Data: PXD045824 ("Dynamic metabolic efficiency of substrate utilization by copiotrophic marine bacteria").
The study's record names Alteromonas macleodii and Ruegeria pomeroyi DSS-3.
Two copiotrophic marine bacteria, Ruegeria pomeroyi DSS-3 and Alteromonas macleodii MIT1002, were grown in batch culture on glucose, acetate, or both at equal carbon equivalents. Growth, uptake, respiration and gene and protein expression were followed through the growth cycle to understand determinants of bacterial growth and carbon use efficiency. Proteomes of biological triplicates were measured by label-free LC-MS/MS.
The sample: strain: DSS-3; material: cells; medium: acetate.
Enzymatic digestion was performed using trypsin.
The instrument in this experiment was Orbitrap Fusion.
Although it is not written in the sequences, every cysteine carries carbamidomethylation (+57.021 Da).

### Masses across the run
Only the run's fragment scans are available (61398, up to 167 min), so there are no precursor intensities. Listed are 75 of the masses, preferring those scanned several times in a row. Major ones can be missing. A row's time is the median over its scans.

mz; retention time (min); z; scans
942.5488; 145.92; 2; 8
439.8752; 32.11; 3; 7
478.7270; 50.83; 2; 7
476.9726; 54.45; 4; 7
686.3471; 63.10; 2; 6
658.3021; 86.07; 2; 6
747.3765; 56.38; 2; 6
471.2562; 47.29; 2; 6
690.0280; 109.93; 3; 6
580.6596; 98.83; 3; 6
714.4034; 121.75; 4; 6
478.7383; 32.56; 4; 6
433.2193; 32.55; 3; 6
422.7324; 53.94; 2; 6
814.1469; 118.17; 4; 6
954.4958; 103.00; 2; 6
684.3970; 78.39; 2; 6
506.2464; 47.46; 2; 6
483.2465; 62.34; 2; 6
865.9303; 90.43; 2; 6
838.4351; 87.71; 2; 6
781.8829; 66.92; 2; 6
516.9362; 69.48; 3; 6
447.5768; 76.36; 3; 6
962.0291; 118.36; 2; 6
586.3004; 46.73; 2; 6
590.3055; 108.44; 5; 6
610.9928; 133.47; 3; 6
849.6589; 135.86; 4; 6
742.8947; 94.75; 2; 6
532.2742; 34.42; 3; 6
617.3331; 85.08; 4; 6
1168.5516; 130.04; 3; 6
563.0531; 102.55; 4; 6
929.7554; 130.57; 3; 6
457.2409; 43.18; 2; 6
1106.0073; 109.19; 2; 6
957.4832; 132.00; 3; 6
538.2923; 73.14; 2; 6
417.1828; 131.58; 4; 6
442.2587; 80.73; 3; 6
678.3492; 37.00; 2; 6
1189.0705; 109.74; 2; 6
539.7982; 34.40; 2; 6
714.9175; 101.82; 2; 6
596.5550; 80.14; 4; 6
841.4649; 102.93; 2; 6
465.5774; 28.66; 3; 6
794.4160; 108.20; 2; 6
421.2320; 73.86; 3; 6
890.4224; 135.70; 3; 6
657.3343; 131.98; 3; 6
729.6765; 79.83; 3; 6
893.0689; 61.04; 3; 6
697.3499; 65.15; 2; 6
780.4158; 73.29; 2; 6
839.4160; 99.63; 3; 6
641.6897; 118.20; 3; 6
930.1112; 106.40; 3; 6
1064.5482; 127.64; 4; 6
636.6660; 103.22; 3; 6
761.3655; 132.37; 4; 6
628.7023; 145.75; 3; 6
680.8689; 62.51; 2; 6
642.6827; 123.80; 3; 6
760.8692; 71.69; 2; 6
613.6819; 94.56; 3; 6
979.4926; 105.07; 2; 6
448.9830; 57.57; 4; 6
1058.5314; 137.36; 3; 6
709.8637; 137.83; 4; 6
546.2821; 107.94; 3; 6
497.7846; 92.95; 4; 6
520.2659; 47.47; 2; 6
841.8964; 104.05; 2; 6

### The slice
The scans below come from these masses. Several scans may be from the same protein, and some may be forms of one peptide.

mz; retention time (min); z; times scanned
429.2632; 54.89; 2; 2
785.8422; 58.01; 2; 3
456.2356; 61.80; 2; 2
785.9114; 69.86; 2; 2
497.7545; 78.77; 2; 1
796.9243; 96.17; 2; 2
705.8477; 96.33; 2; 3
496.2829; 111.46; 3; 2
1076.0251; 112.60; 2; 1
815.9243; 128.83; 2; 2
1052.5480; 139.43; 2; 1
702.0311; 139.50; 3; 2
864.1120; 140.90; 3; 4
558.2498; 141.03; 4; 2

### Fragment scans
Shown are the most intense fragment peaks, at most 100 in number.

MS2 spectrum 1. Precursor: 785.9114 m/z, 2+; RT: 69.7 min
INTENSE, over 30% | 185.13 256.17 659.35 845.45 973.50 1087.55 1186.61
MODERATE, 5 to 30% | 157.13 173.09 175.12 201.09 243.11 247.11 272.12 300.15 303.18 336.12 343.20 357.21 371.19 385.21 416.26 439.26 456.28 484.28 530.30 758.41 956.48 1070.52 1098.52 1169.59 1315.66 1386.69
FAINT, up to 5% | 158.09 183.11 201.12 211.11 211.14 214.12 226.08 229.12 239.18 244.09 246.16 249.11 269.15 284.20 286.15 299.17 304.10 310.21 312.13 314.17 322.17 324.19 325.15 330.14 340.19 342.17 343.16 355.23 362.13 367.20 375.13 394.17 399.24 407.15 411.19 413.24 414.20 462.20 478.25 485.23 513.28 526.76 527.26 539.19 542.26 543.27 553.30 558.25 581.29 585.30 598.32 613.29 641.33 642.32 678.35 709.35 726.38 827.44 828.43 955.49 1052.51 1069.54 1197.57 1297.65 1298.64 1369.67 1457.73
Fragment ions:
- y1 +R, 175.12
- y2 +A, 246.16
- y3 +G, 303.18
- y4 +I, 416.26
- y5 +N, 530.30
- y6 +E, 659.35
- y7 +V, 758.41
- y8 +S, 845.45
- y9 +Q, 973.50
- y10 +N, 1087.55
- y11 +V, 1186.61
- y12 +E, 1315.66
- y13 +A, 1386.69
- y14 +A, 1457.73
- b2 +IA, 185.13
- b3 +A, 256.17
- b4 +E, 385.21
- b5 +V, 484.28
- b6 +N, 598.32
- b7 +Q, 726.38
- y1-NH3, 158.09
- y3-NH3, 286.15
- y4-NH3, 399.24
- y5-NH3, 513.28
- y6-H2O, 641.33
- y6-NH3, 642.32
- y8-H2O, 827.44
- y9-H2O, 955.49
- y9-NH3, 956.48
- y9-H2O²⁺, 478.25
- y10-H2O, 1069.54
- y10-NH3, 1070.52
- y11-NH3, 1169.59
- y11-NH3²⁺, 585.30
- y12-H2O, 1297.65
- y12-NH3, 1298.64
- y13-NH3, 1369.67
- b4-H2O, 367.20
- b6-NH3, 581.29
- b7-NH3, 709.35
- a2, 157.13
- a4, 357.21
- a5, 456.28
- int AE-CO, 173.09
- int AE, 201.09
- int EV-CO, 201.12
- int EV-H2O, 211.11
- int VN, 214.12
- int EN-H2O, 226.08
- int EV, 229.12
- int NQ, 243.11
- int EN, 244.09
- int AAE, 272.12
- int AEV, 300.15
- int NQS-H2O, 312.13
- int EVN-H2O, 325.15
- int NQS, 330.14
- int VNQ, 342.17
- int EVN, 343.16
- int AAEV, 371.19
- int AEVN, 414.20
First choice: IAAEVNQSVENIGAR
Probability: 99%
Alternatives: none
From: ATP-dependent protease ATPase subunit HslU (hslU, Q5LLP0)

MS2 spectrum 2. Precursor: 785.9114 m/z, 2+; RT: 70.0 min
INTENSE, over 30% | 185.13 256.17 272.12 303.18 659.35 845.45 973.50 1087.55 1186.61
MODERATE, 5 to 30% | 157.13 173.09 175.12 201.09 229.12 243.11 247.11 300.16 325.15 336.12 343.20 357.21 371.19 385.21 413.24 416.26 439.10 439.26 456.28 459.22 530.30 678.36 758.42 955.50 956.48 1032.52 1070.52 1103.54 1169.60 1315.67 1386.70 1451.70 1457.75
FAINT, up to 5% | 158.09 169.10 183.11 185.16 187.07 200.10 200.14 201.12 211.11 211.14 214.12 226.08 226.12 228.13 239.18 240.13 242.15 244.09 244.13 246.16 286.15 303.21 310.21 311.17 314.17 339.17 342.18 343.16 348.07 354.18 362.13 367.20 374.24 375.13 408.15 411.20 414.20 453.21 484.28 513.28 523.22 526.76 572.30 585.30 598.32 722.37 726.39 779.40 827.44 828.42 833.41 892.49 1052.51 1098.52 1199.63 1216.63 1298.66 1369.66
Same precursor as scan 1 and at about the same time. The peaks in common include that scan's y6, y7, y8, y9, y10, y11, y12 and y13.
Fragment ions:
- y1 +R, 175.12
- y2 +A, 246.16
- y3 +G, 303.18
- y4 +I, 416.26
- y5 +N, 530.30
- y6 +E, 659.35
- y7 +V, 758.42
- y8 +S, 845.45
- y9 +Q, 973.50
- y10 +N, 1087.55
- y11 +V, 1186.61
- y12 +E, 1315.67
- y13 +A, 1386.70
- b2 +IA, 185.13
- b3 +A, 256.17
- b4 +E, 385.21
- b5 +V, 484.28
- b6 +N, 598.32
- y1-NH3, 158.09
- y3-NH3, 286.15
- y5-NH3, 513.28
- y8-H2O, 827.44
- y8-NH3, 828.42
- y9-H2O, 955.50
- y9-NH3, 956.48
- y10-NH3, 1070.52
- y11-NH3, 1169.60
- y11-NH3²⁺, 585.30
- y13-NH3, 1369.66
- b4-H2O, 367.20
- a2, 157.13
- a4, 357.21
- a5, 456.28
- int AE-CO, 173.09
- int NI-CO, 200.14
- int AE, 201.09
- int EV-CO, 201.12
- int EV-H2O, 211.11
- int VN, 214.12
- int EN-H2O, 226.08
- int NI, 228.13
- int EV, 229.12
- int IGA, 242.15
- int NQ, 243.11
- int EN, 244.09
- int AAE, 272.12
- int AEV, 300.16
- int EVN-H2O, 325.15
- int VNQ, 342.18
- int EVN, 343.16
- int AAEV, 371.19
- int AEVN, 414.20
First choice: IAAEVNQSVENIGAR
Probability: 99%
Alternatives: none
From: ATP-dependent protease ATPase subunit HslU (hslU, Q5LLP0)

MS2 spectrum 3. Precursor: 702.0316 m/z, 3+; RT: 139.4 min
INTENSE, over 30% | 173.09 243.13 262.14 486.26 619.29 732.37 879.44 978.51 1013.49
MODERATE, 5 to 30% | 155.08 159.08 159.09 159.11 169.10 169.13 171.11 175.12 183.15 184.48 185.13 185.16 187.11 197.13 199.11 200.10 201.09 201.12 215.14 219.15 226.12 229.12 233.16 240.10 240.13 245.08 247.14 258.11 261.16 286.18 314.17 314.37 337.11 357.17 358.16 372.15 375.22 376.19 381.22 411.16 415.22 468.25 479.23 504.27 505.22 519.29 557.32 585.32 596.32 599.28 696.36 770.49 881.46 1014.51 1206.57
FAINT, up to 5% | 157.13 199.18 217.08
Fragment ions:
- y2 +DK, 262.14
- y3 +I, 375.22
- y4 +E, 504.27
- y5 +D, 619.29
- y6 +L, 732.37
- y7 +F, 879.44
- y8 +V, 978.51
- b2 +TA, 173.09
- b3 +L, 286.18
- b4 +E, 415.22
- b5 +A, 486.26
- b6 +V, 585.32
- b10, 1013.49
- b2-H2O, 155.08
- b5-H2O, 468.25
- p-NH3³⁺, 696.36
- int AL-CO, 157.13
- int AV, 171.11
- int AL, 185.13
- int EA, 201.09
- int VE-CO, 201.12
- int LE-CO, 215.14
- int DE-CO, 217.08
- int VF-CO, 219.15
- int VE, 229.12
- int FL-CO, 233.16
- int EQ-H2O, 240.10
- int LE, 243.13
- int DE, 245.08
- int VF, 247.14
- int EQ, 258.11
- int FL, 261.16
- int ALE, 314.17
- int VEQ, 357.17
- int LDE, 358.16
- int FLD, 376.19
First choice: TALEAVEQNGIVFLDEIDK
Probability: 99%
Alternatives: none
From: ATP-dependent protease ATPase subunit HslU (hslU, Q5LLP0)

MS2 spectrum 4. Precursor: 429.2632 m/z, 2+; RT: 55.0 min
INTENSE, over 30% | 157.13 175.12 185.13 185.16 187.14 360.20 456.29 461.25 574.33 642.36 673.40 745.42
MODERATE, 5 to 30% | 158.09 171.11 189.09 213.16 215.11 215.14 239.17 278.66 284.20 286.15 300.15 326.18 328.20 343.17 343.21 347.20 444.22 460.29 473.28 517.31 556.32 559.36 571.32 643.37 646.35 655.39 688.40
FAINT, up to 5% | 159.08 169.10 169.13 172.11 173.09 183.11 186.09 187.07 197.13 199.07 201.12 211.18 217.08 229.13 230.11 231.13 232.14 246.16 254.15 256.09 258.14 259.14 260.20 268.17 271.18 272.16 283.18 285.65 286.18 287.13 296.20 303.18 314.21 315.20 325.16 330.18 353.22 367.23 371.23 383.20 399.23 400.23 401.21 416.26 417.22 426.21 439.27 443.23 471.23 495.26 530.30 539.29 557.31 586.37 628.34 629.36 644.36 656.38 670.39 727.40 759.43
Fragment ions:
- y1 +R, 175.12
- y2 +G, 232.14
- y3 +A, 303.18
- y4 +G, 360.20
- y5 +T, 461.25
- y5²⁺, 231.13
- y6 +L, 574.33
- y7 +V, 673.40
- b2 +AI, 185.13
- b3 +V, 284.20
- y1-NH3, 158.09
- y2-NH3, 215.11
- y4-NH3, 343.17
- y5-H2O, 443.23
- y5-NH3, 444.22
- y6-H2O, 556.32
- y6-NH3, 557.31
- y6-H2O²⁺, 278.66
- y7-H2O, 655.39
- y7-H2O²⁺, 328.20
- a2, 157.13
- int TG, 159.08
- int IV-CO, 185.16
- int GAG, 186.09
- int LT-CO, 187.14
- int LT-H2O, 197.13
- int IV, 213.16
- int LT, 215.14
- int TGA, 230.11
- int LTG-H2O, 254.15
- int LTG, 272.16
- int TGAG, 287.13
- int VLT-H2O, 296.20
- int VLT, 314.21
- int VLTG, 371.23
First choice: AIVLTGAGR
Probability: 99%
Alternatives: none
From: Enoyl-CoA hydratase/isomerase family protein (SPO1882, Q5LS86)

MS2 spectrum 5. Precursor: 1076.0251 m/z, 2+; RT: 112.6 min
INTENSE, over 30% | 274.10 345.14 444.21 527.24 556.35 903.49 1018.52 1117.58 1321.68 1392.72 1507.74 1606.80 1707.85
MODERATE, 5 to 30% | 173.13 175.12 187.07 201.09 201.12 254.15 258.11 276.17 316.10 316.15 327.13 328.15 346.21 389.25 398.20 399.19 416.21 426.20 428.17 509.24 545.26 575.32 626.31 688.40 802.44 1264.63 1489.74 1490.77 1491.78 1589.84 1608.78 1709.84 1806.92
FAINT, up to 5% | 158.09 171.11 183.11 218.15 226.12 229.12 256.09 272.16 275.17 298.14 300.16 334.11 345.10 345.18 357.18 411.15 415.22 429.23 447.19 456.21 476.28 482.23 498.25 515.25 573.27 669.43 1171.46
Fragment ions:
- y1 +R, 175.12
- y2 +T, 276.17
- y3 +L, 389.25
- y5 +GE, 575.32
- y6 +L, 688.40
- y7 +N, 802.44
- y8 +T, 903.49
- y9 +D, 1018.52
- y10 +V, 1117.58
- y12 +GF, 1321.68
- y13 +A, 1392.72
- y14 +D, 1507.74
- y15 +V, 1606.80
- y16 +T, 1707.85
- y17 +V, 1806.92
- b3 +SGE, 274.10
- b4 +A, 345.14
- b5 +V, 444.21
- b6 +T, 545.26
- y1-NH3, 158.09
- y14-H2O, 1489.74
- b3-H2O, 256.09
- b4-H2O, 327.13
- b5-H2O, 426.20
- b6-H2O, 527.24
- b7-H2O, 626.31
- a5, 416.21
- int AV, 171.11
- int VT-CO, 173.13
- int VT-H2O, 183.11
- int GE, 187.07
- int EA, 201.09
- int VT, 201.12
- int AVT-H2O, 254.15
- int GEA, 258.11
- int AVT, 272.16
- int TVD-H2O, 298.14
- int EAV, 300.16
- int TVD, 316.15
- int GEAV, 357.18
- int VTVD, 415.22
First choice: SGEAVTVDAGFVDTNLGELTR
Probability: 90%
Alternatives: none
From: ATP-dependent protease ATPase subunit HslU (hslU, Q5LLP0)

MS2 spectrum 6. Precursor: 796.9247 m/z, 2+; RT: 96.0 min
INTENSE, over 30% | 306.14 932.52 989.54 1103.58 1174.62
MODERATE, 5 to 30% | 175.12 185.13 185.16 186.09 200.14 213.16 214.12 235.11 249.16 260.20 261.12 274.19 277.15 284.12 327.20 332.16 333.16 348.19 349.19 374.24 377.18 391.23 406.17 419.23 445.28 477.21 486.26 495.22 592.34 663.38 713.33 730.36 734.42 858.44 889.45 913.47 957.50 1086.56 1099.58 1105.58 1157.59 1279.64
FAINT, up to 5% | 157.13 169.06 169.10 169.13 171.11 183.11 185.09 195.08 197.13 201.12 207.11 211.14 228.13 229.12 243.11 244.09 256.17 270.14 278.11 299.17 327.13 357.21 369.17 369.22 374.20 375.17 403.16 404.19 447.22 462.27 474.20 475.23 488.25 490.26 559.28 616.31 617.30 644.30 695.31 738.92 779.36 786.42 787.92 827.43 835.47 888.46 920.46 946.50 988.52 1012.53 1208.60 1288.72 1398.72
Fragment ions:
- y2 +IK, 260.20
- y3 +N, 374.24
- y4 +A, 445.28
- y5 +F, 592.34
- y6 +A, 663.38
- y7 +A, 734.42
- y8 +T, 835.47
- y9 +P, 932.52
- y10 +G, 989.54
- y11 +N, 1103.58
- y12 +A, 1174.62
- b3 +AAY, 306.14
- b4 +L, 419.23
- b5 +A, 490.26
- y3-NH3, 357.21
- y10-H2O²⁺, 486.26
- y11-NH3, 1086.56
- y12-NH3, 1157.59
- b7-NH3, 644.30
- a4, 391.23
- a5, 462.27
- p-H2O²⁺, 787.92
- int LA-CO, 157.13
- int LA, 185.13
- int AN, 186.09
- int NI-CO, 200.14
- int AY-CO, 207.11
- int NI, 228.13
- int AY, 235.11
- int ANG, 243.11
- int YL-CO, 249.16
- int PTA, 270.14
- int YL, 277.15
- int LAN, 299.17
- int FAN, 333.16
- int AYL, 348.19
- int PTAAF, 488.25
- int PTAAFA, 559.28
First choice: AAYLANGPTAAFANIK
Probability: 99%
Alternatives: none
From: Enoyl-CoA hydratase/isomerase family protein (SPO1882, Q5LS86)

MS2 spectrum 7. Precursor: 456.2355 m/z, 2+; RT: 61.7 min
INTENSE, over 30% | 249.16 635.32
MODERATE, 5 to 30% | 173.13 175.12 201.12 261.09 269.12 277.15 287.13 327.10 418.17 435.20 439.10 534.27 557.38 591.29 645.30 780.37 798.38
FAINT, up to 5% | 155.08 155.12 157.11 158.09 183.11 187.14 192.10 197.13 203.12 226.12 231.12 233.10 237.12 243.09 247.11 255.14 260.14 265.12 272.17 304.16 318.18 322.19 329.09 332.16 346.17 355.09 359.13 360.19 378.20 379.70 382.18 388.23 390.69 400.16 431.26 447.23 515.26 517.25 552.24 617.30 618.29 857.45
Fragment ions:
- y1 +R, 175.12
- y2 +E, 304.16
- y3 +M, 435.20
- y4 +V, 534.27
- y5 +T, 635.32
- y6 +Y, 798.38
- b2 +LY, 277.15
- b3 +T, 378.20
- y1-H2O, 157.11
- y1-NH3, 158.09
- y2-NH3, 287.13
- y3-NH3, 418.17
- y4-NH3, 517.25
- y5-H2O, 617.30
- y5-NH3, 618.29
- y6-H2O, 780.37
- y6-H2O²⁺, 390.69
- b3-H2O, 360.19
- a2, 249.16
- p-H2O²⁺, 447.23
- int TV-CO, 173.13
- int TV-H2O, 183.11
- int TV, 201.12
- int VM-CO, 203.12
- int VM, 231.12
- int ME-CO, 233.10
- int YT-CO, 237.12
- int YT-H2O, 247.11
- int ME, 261.09
- int YT, 265.12
- int TVM, 332.16
First choice: LYTVMER
Probability: 99%
Alternatives: none
From: ATP-dependent protease ATPase subunit HslU (hslU, Q5LLP0)

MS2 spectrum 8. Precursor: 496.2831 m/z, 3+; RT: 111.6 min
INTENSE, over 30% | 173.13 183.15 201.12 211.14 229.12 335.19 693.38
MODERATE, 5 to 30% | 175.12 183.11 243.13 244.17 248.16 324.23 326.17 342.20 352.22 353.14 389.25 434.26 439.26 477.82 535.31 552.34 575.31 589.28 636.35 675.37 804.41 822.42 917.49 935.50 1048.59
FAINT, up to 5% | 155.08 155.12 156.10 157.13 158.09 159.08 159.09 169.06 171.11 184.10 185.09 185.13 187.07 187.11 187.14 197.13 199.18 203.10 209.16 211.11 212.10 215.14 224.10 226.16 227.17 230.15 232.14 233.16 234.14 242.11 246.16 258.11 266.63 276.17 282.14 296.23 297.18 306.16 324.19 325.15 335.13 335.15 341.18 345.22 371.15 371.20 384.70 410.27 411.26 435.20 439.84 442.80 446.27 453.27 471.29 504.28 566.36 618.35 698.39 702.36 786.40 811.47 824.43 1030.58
Fragment ions:
- y2 +TK, 248.16
- y3 +S, 335.19
- y4 +V, 434.26
- y5 +T, 535.31
- y6 +T, 636.35
- y7 +G, 693.38
- y8 +E, 822.42
- y9 +I, 935.50
- y10 +L, 1048.59
- b2 +DL, 229.12
- b3 +L, 342.20
- b4 +P, 439.26
- b5 +L, 552.34
- y2-H2O, 230.15
- y6-H2O, 618.35
- y7-H2O, 675.37
- y8-H2O, 804.41
- y9-H2O, 917.49
- y10-H2O, 1030.58
- b2-H2O, 211.11
- b3-H2O, 324.19
- a2, 201.12
- a4, 411.26
- int GT, 159.08
- int EG-H2O, 169.06
- int LP-CO, 183.15
- int TT-H2O, 185.09
- int EG, 187.07
- int VS, 187.11
- int LL-CO, 199.18
- int TT, 203.10
- int LP, 211.14
- int IE-CO, 215.14
- int LL, 227.17
- int IE, 243.13
- int LLP, 324.23
- int PLIE, 453.27
First choice: DLLPLIEGTTVSTK
Probability: 99%
Alternatives: none
From: ATP-dependent protease ATPase subunit HslU (hslU, Q5LLP0)

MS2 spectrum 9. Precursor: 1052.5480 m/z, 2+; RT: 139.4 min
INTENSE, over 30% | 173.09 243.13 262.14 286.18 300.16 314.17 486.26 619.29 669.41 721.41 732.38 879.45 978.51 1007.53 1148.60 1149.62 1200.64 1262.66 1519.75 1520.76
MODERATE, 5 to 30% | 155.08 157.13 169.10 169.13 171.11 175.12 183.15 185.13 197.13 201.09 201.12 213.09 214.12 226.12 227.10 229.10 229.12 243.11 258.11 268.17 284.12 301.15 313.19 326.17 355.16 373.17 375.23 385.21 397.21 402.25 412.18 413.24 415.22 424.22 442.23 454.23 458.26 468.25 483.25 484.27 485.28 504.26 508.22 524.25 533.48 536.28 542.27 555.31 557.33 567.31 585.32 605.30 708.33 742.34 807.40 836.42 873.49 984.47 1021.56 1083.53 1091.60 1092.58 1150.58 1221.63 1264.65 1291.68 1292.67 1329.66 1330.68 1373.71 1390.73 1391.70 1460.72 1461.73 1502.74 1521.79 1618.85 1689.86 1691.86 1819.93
Same neutral mass as scan 3, at another charge and at about the same time. The peaks in common include that scan's b6, y2, y3, y4, y5, y6, y7 and y8.
Fragment ions:
- y2 +DK, 262.14
- y3 +I, 375.23
- y4 +E, 504.26
- y5 +D, 619.29
- y6 +L, 732.38
- y7 +F, 879.45
- y8 +V, 978.51
- y9 +I, 1091.60
- y10 +G, 1148.60
- y11 +N, 1262.66
- y12 +Q, 1390.73
- y13 +E, 1519.75
- y14 +V, 1618.85
- y15 +A, 1689.86
- b2 +TA, 173.09
- b3 +L, 286.18
- b4 +E, 415.22
- b5 +A, 486.26
- b6 +V, 585.32
- y12-NH3, 1373.71
- y13-NH3, 1502.74
- y15-H2O²⁺, 836.42
- b2-H2O, 155.08
- b3-H2O, 268.17
- b4-H2O, 397.21
- b5-H2O, 468.25
- b6-H2O, 567.31
- a5, 458.26
- a6, 557.33
- int EAV, 300.16
- int ALE, 314.17
- int ALEA, 385.21
- y13 iso1, 1520.76
First choice: TALEAVEQNGIVFLDEIDK
Probability: 99%
Alternatives: none
From: ATP-dependent protease ATPase subunit HslU (hslU, Q5LLP0)
Probably co-isolated: VNVTSPNGTTQAALEVLMEPETGFPGLLNR/3 at m/z 1052.54, with y1 175.12, b2 214.12, b3 313.19, y8 873.49, y11 1200.64, y13 1460.72

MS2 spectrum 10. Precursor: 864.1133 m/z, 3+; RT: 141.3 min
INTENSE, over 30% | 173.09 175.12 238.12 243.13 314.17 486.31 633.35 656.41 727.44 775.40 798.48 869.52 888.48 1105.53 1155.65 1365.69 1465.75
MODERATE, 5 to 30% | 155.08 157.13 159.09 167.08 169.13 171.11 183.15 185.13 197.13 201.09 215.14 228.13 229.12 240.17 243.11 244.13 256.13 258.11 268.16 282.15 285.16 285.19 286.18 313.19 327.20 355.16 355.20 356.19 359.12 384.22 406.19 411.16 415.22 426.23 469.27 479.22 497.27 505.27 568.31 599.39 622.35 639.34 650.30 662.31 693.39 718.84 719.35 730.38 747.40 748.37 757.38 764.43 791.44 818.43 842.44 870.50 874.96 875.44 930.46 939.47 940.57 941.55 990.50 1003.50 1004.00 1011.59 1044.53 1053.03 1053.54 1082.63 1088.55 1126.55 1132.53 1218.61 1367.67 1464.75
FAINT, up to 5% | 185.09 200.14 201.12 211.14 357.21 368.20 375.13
Compared with scan 9, this peptide measures about 486.24 Da heavier. Shared peaks include scan 9's b2, b3 and b4. Shifted by that mass: that scan's y2 to 748.37 (y6 here), y4 to 990.50 (y8 here), y5 to 1105.53 (y9 here), y6 to 1218.61 (y10 here), y7 to 1365.69 (y11 here).
Fragment ions:
- y1 +R, 175.12
- y3 +CA, 406.19
- y5 +KV, 633.35
- y6 +D, 748.37
- y8 +EI, 990.50
- y9 +D, 1105.53
- y10 +L, 1218.61
- y11 +F, 1365.69
- y12 +V, 1464.75
- y15²⁺ +NGI, 874.96
- y17²⁺ +EQ, 1003.50
- y18²⁺ +V, 1053.03
- y19²⁺ +A, 1088.55
- b2 +TA, 173.09
- b3 +L, 286.18
- b4 +E, 415.22
- y16-NH3²⁺, 930.46
- y18-NH3²⁺, 1044.53
- b2-H2O, 155.08
- b3-H2O, 268.16
- int NGI, 285.16
- int ALE, 314.17
- int IDK, 357.21
- int NGIV, 384.22
- y17²⁺ iso1, 1004.00
- y12 iso1, 1465.75
First choice: TALEAVEQNGIVFLDEIDKVCAR
Probability: 99%
Alternatives: none
From: ATP-dependent protease ATPase subunit HslU (hslU, Q5LLP0)
Probably co-isolated: AAGIGYEIIPGIPSAVAAAAAAGIPLTR/3 at m/z 864.49, with b4 313.19, y4 486.31, y5 599.39, y6 656.41, b7 662.31, y7 727.44, b8 775.40, y8 798.48, y9 869.52, b9 888.48, y11 1011.59, y12 1082.63

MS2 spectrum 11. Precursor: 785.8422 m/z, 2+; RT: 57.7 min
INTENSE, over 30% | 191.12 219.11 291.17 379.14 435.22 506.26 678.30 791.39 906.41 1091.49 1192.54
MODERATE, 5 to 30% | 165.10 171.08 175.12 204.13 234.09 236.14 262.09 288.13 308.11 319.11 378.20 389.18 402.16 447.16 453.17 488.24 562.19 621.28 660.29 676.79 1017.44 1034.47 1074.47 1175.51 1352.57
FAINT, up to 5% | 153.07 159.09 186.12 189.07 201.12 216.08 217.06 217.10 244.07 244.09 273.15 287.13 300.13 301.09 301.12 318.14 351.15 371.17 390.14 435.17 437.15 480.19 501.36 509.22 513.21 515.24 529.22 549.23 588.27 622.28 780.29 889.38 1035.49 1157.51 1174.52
Fragment ions:
- y2 +GK, 204.13
- y3 +S, 291.17
- y4 +S, 378.20
- y5 +G, 435.22
- y6 +A, 506.26
- y7 +D, 621.28
- y8 +G, 678.30
- y9 +L, 791.39
- y10 +D, 906.41
- y11 +Q, 1034.47
- y12 +G, 1091.49
- y13 +T, 1192.54
- y14 +C, 1352.57
- y14²⁺, 676.79
- b2 +AF, 219.11
- b3 +C, 379.14
- b4 +T, 480.19
- b7 +GQD, 780.29
- y2-H2O, 186.12
- y3-H2O, 273.15
- y6-H2O, 488.24
- y8-H2O, 660.29
- y10-NH3, 889.38
- y11-NH3, 1017.44
- y12-NH3, 1074.47
- y13-H2O, 1174.52
- y13-NH3, 1175.51
- a2, 191.12
- a3, 351.15
- int CT-CO, 234.09
- int QD, 244.09
- int CT, 262.09
- int TGQ, 287.13
- int FC, 308.11
- int CTG, 319.11
- int TGQD, 402.16
- int CTGQ, 447.16
First choice: AFCTGQDLGDAGSSGK
Probability: 99%
Alternatives: none
From: Enoyl-CoA hydratase/isomerase family protein (SPO1882, Q5LS86)

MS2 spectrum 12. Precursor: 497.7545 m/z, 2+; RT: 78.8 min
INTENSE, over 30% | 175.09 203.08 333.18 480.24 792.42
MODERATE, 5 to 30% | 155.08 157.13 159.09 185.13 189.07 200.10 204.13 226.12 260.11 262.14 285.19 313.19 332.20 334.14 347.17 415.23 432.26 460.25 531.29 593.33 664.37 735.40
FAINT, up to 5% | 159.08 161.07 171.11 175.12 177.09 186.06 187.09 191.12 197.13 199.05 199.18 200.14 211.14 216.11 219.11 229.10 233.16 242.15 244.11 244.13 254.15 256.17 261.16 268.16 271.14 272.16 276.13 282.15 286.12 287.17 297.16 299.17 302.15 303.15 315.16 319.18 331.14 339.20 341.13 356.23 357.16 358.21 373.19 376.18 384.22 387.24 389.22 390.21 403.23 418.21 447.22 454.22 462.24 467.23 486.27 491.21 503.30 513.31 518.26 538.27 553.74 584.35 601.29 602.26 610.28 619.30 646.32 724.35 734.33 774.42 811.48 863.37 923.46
Fragment ions:
- y2 +DK, 262.14
- y3 +A, 333.18
- y4 +F, 480.24
- y5 +L, 593.33
- y6 +A, 664.37
- y7 +A, 735.40
- y8 +G, 792.42
- y9 +M, 923.46
- y9²⁺, 462.24
- b2 +AM, 203.08
- b3 +G, 260.11
- b4 +A, 331.14
- y2-H2O, 244.13
- y3-H2O, 315.16
- y8-H2O, 774.42
- a2, 175.09
- a4, 303.15
- int AL-CO, 157.13
- int MG-CO, 161.07
- int AL, 185.13
- int MG, 189.07
- int FA-CO, 191.12
- int GAA, 200.10
- int FA, 219.11
- int LF-CO, 233.16
- int AAL, 256.17
- int LF, 261.16
- int GAAL, 313.19
- int ALF, 332.20
- int FAD, 334.14
- int AALF, 403.23
- int LFAD, 447.22
First choice: AMGAALFADK
Probability: 99%
Alternatives: none
From: Enoyl-CoA hydratase/isomerase family protein (SPO1882, Q5LS86)

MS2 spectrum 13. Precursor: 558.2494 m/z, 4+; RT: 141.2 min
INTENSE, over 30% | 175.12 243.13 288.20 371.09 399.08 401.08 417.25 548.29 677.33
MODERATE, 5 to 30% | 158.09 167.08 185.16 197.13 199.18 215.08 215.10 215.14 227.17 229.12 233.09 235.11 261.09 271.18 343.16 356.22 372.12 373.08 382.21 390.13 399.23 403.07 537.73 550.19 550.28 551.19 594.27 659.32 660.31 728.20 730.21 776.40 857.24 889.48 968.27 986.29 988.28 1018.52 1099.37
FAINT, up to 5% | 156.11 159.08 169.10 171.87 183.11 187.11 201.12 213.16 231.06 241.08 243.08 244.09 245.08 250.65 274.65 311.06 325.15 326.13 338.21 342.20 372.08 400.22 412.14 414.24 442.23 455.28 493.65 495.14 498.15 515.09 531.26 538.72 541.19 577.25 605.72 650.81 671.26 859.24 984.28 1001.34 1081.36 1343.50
Fragment ions: no assignments
First choice: no reliable match

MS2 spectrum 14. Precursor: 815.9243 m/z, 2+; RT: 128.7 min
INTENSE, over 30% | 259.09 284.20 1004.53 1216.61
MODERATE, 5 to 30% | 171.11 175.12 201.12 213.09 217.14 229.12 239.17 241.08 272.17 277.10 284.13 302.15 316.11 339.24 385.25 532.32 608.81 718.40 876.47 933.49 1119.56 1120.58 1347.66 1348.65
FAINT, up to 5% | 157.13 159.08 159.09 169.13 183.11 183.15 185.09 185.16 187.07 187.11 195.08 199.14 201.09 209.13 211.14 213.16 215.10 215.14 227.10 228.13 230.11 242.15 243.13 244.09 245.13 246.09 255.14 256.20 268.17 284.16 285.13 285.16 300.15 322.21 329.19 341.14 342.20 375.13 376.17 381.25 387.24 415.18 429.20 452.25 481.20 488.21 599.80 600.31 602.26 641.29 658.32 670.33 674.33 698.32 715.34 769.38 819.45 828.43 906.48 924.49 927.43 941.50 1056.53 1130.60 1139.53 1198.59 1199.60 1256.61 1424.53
Fragment ions:
- y1 +R, 175.12
- y2 +P, 272.17
- y3 +L, 385.25
- y4 +F, 532.32
- y5 +W, 718.40
- y6 +T, 819.45
- y7 +G, 876.47
- y8 +G, 933.49
- y9 +A, 1004.53
- y10 +D, 1119.56
- y11 +P, 1216.61
- y11²⁺, 608.81
- y12²⁺ +M, 674.33
- b2 +IG, 171.11
- b3 +L, 284.20
- y2-NH3, 255.14
- y11-H2O, 1198.59
- y11-H2O²⁺, 599.80
- a3, 256.20
- int GT, 159.08
- int LP-CO, 183.15
- int PD-CO, 185.09
- int DA, 187.07
- int LP, 211.14
- int PD, 213.09
- int LM-CO, 217.14
- int DAG, 244.09
- int LM, 245.13
- int GLM, 302.15
- int PDAG, 341.14
- Imm-W, 159.09
- y11-H2O²⁺ iso1, 600.31
- y11-H2O iso1, 1199.60
First choice: IGLMPDAGGTWFLPR
Probability: 99%
Alternatives: none
From: Enoyl-CoA hydratase/isomerase family protein (SPO1882, Q5LS86)
Probably co-isolated: GLGLNMELLDAEVEE/2 at m/z 816.39, with b3 228.13, y2 277.10, y3 376.17, b7 715.34, b8 828.43, b10 1056.53, b12 1256.61

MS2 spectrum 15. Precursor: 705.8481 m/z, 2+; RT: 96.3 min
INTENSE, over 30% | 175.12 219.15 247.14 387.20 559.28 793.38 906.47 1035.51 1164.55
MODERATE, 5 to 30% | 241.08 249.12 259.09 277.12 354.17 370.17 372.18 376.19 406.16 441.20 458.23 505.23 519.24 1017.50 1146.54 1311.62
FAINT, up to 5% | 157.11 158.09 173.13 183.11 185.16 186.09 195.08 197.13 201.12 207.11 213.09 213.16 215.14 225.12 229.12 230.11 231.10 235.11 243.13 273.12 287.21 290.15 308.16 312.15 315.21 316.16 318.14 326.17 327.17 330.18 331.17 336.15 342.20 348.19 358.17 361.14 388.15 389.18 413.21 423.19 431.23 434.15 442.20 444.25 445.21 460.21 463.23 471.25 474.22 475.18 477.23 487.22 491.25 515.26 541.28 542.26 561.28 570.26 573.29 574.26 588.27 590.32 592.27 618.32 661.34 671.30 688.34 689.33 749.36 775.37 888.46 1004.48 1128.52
Fragment ions:
- y1 +R, 175.12
- y2 +D, 290.15
- y3 +P, 387.20
- y4 +A, 458.23
- y5 +T, 559.28
- y7 +SF, 793.38
- y8 +L, 906.47
- y9 +E, 1035.51
- y10 +E, 1164.55
- y11 +F, 1311.62
- b2 +VF, 247.14
- b3 +E, 376.19
- b4 +E, 505.23
- b5 +L, 618.32
- y1-H2O, 157.11
- y1-NH3, 158.09
- y2-NH3, 273.12
- y3-NH3, 370.17
- y4-NH3, 441.20
- y5-H2O, 541.28
- y5-NH3, 542.26
- y6-H2O, 688.34
- y6-NH3, 689.33
- y7-H2O, 775.37
- y8-H2O, 888.46
- y9-H2O, 1017.50
- y10-H2O, 1146.54
- b4-H2O, 487.22
- a2, 219.15
- a3, 348.19
- a4, 477.23
- a5, 590.32
- int LS-CO, 173.13
- int LS-H2O, 183.11
- int LS, 201.12
- int SF-CO, 207.11
- int PD, 213.09
- int EL-CO, 215.14
- int EL-H2O, 225.12
- int EE-CO, 231.10
- int SF, 235.11
- int EE-H2O, 241.08
- int EL, 243.13
- int FT, 249.12
- int EE, 259.09
- int FE, 277.12
- int SFT-H2O, 318.14
- int SFT, 336.15
- int EEL-H2O, 354.17
- int EEL, 372.18
- int FEE-H2O, 388.15
- int FEE, 406.16
- int FEEL, 519.24
First choice: VFEELSFTAPDR
Probability: 99%
Alternatives: none
From: ATP-dependent protease ATPase subunit HslU (hslU, Q5LLP0)

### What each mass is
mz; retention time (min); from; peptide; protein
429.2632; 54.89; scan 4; AIVLTGAGR; Enoyl-CoA hydratase/isomerase family protein (Q5LS86)
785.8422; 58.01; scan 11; AFCTGQDLGDAGSSGK; Enoyl-CoA hydratase/isomerase family protein (Q5LS86)
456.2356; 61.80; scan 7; LYTVMER; hslU
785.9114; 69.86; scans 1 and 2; IAAEVNQSVENIGAR; hslU
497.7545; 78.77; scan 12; AMGAALFADK; Enoyl-CoA hydratase/isomerase family protein (Q5LS86)
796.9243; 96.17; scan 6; AAYLANGPTAAFANIK; Enoyl-CoA hydratase/isomerase family protein (Q5LS86)
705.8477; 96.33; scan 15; VFEELSFTAPDR; hslU
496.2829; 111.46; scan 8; DLLPLIEGTTVSTK; hslU
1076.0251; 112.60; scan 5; SGEAVTVDAGFVDTNLGELTR; hslU
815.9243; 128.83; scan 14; IGLMPDAGGTWFLPR; Enoyl-CoA hydratase/isomerase family protein (Q5LS86)
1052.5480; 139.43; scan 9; TALEAVEQNGIVFLDEIDK; hslU
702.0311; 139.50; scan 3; TALEAVEQNGIVFLDEIDK; hslU
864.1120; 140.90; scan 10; TALEAVEQNGIVFLDEIDKVCAR; hslU
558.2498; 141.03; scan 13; no label; -

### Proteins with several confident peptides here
- Scans 1, 2, 3, 5, 7, 8, 9, 10 and 15: 7 peptides of ATP-dependent protease ATPase subunit HslU (hslU, Q5LLP0). These scans cover residues 234-256, 272-285, 371-385 and 387-426 of its 435 residues.
- Scans 4, 6, 11, 12 and 14: 5 peptides of Enoyl-CoA hydratase/isomerase family protein (SPO1882, Q5LS86). These scans cover residues 49-73, 135-149, 156-165 and 194-209 of its 258 residues.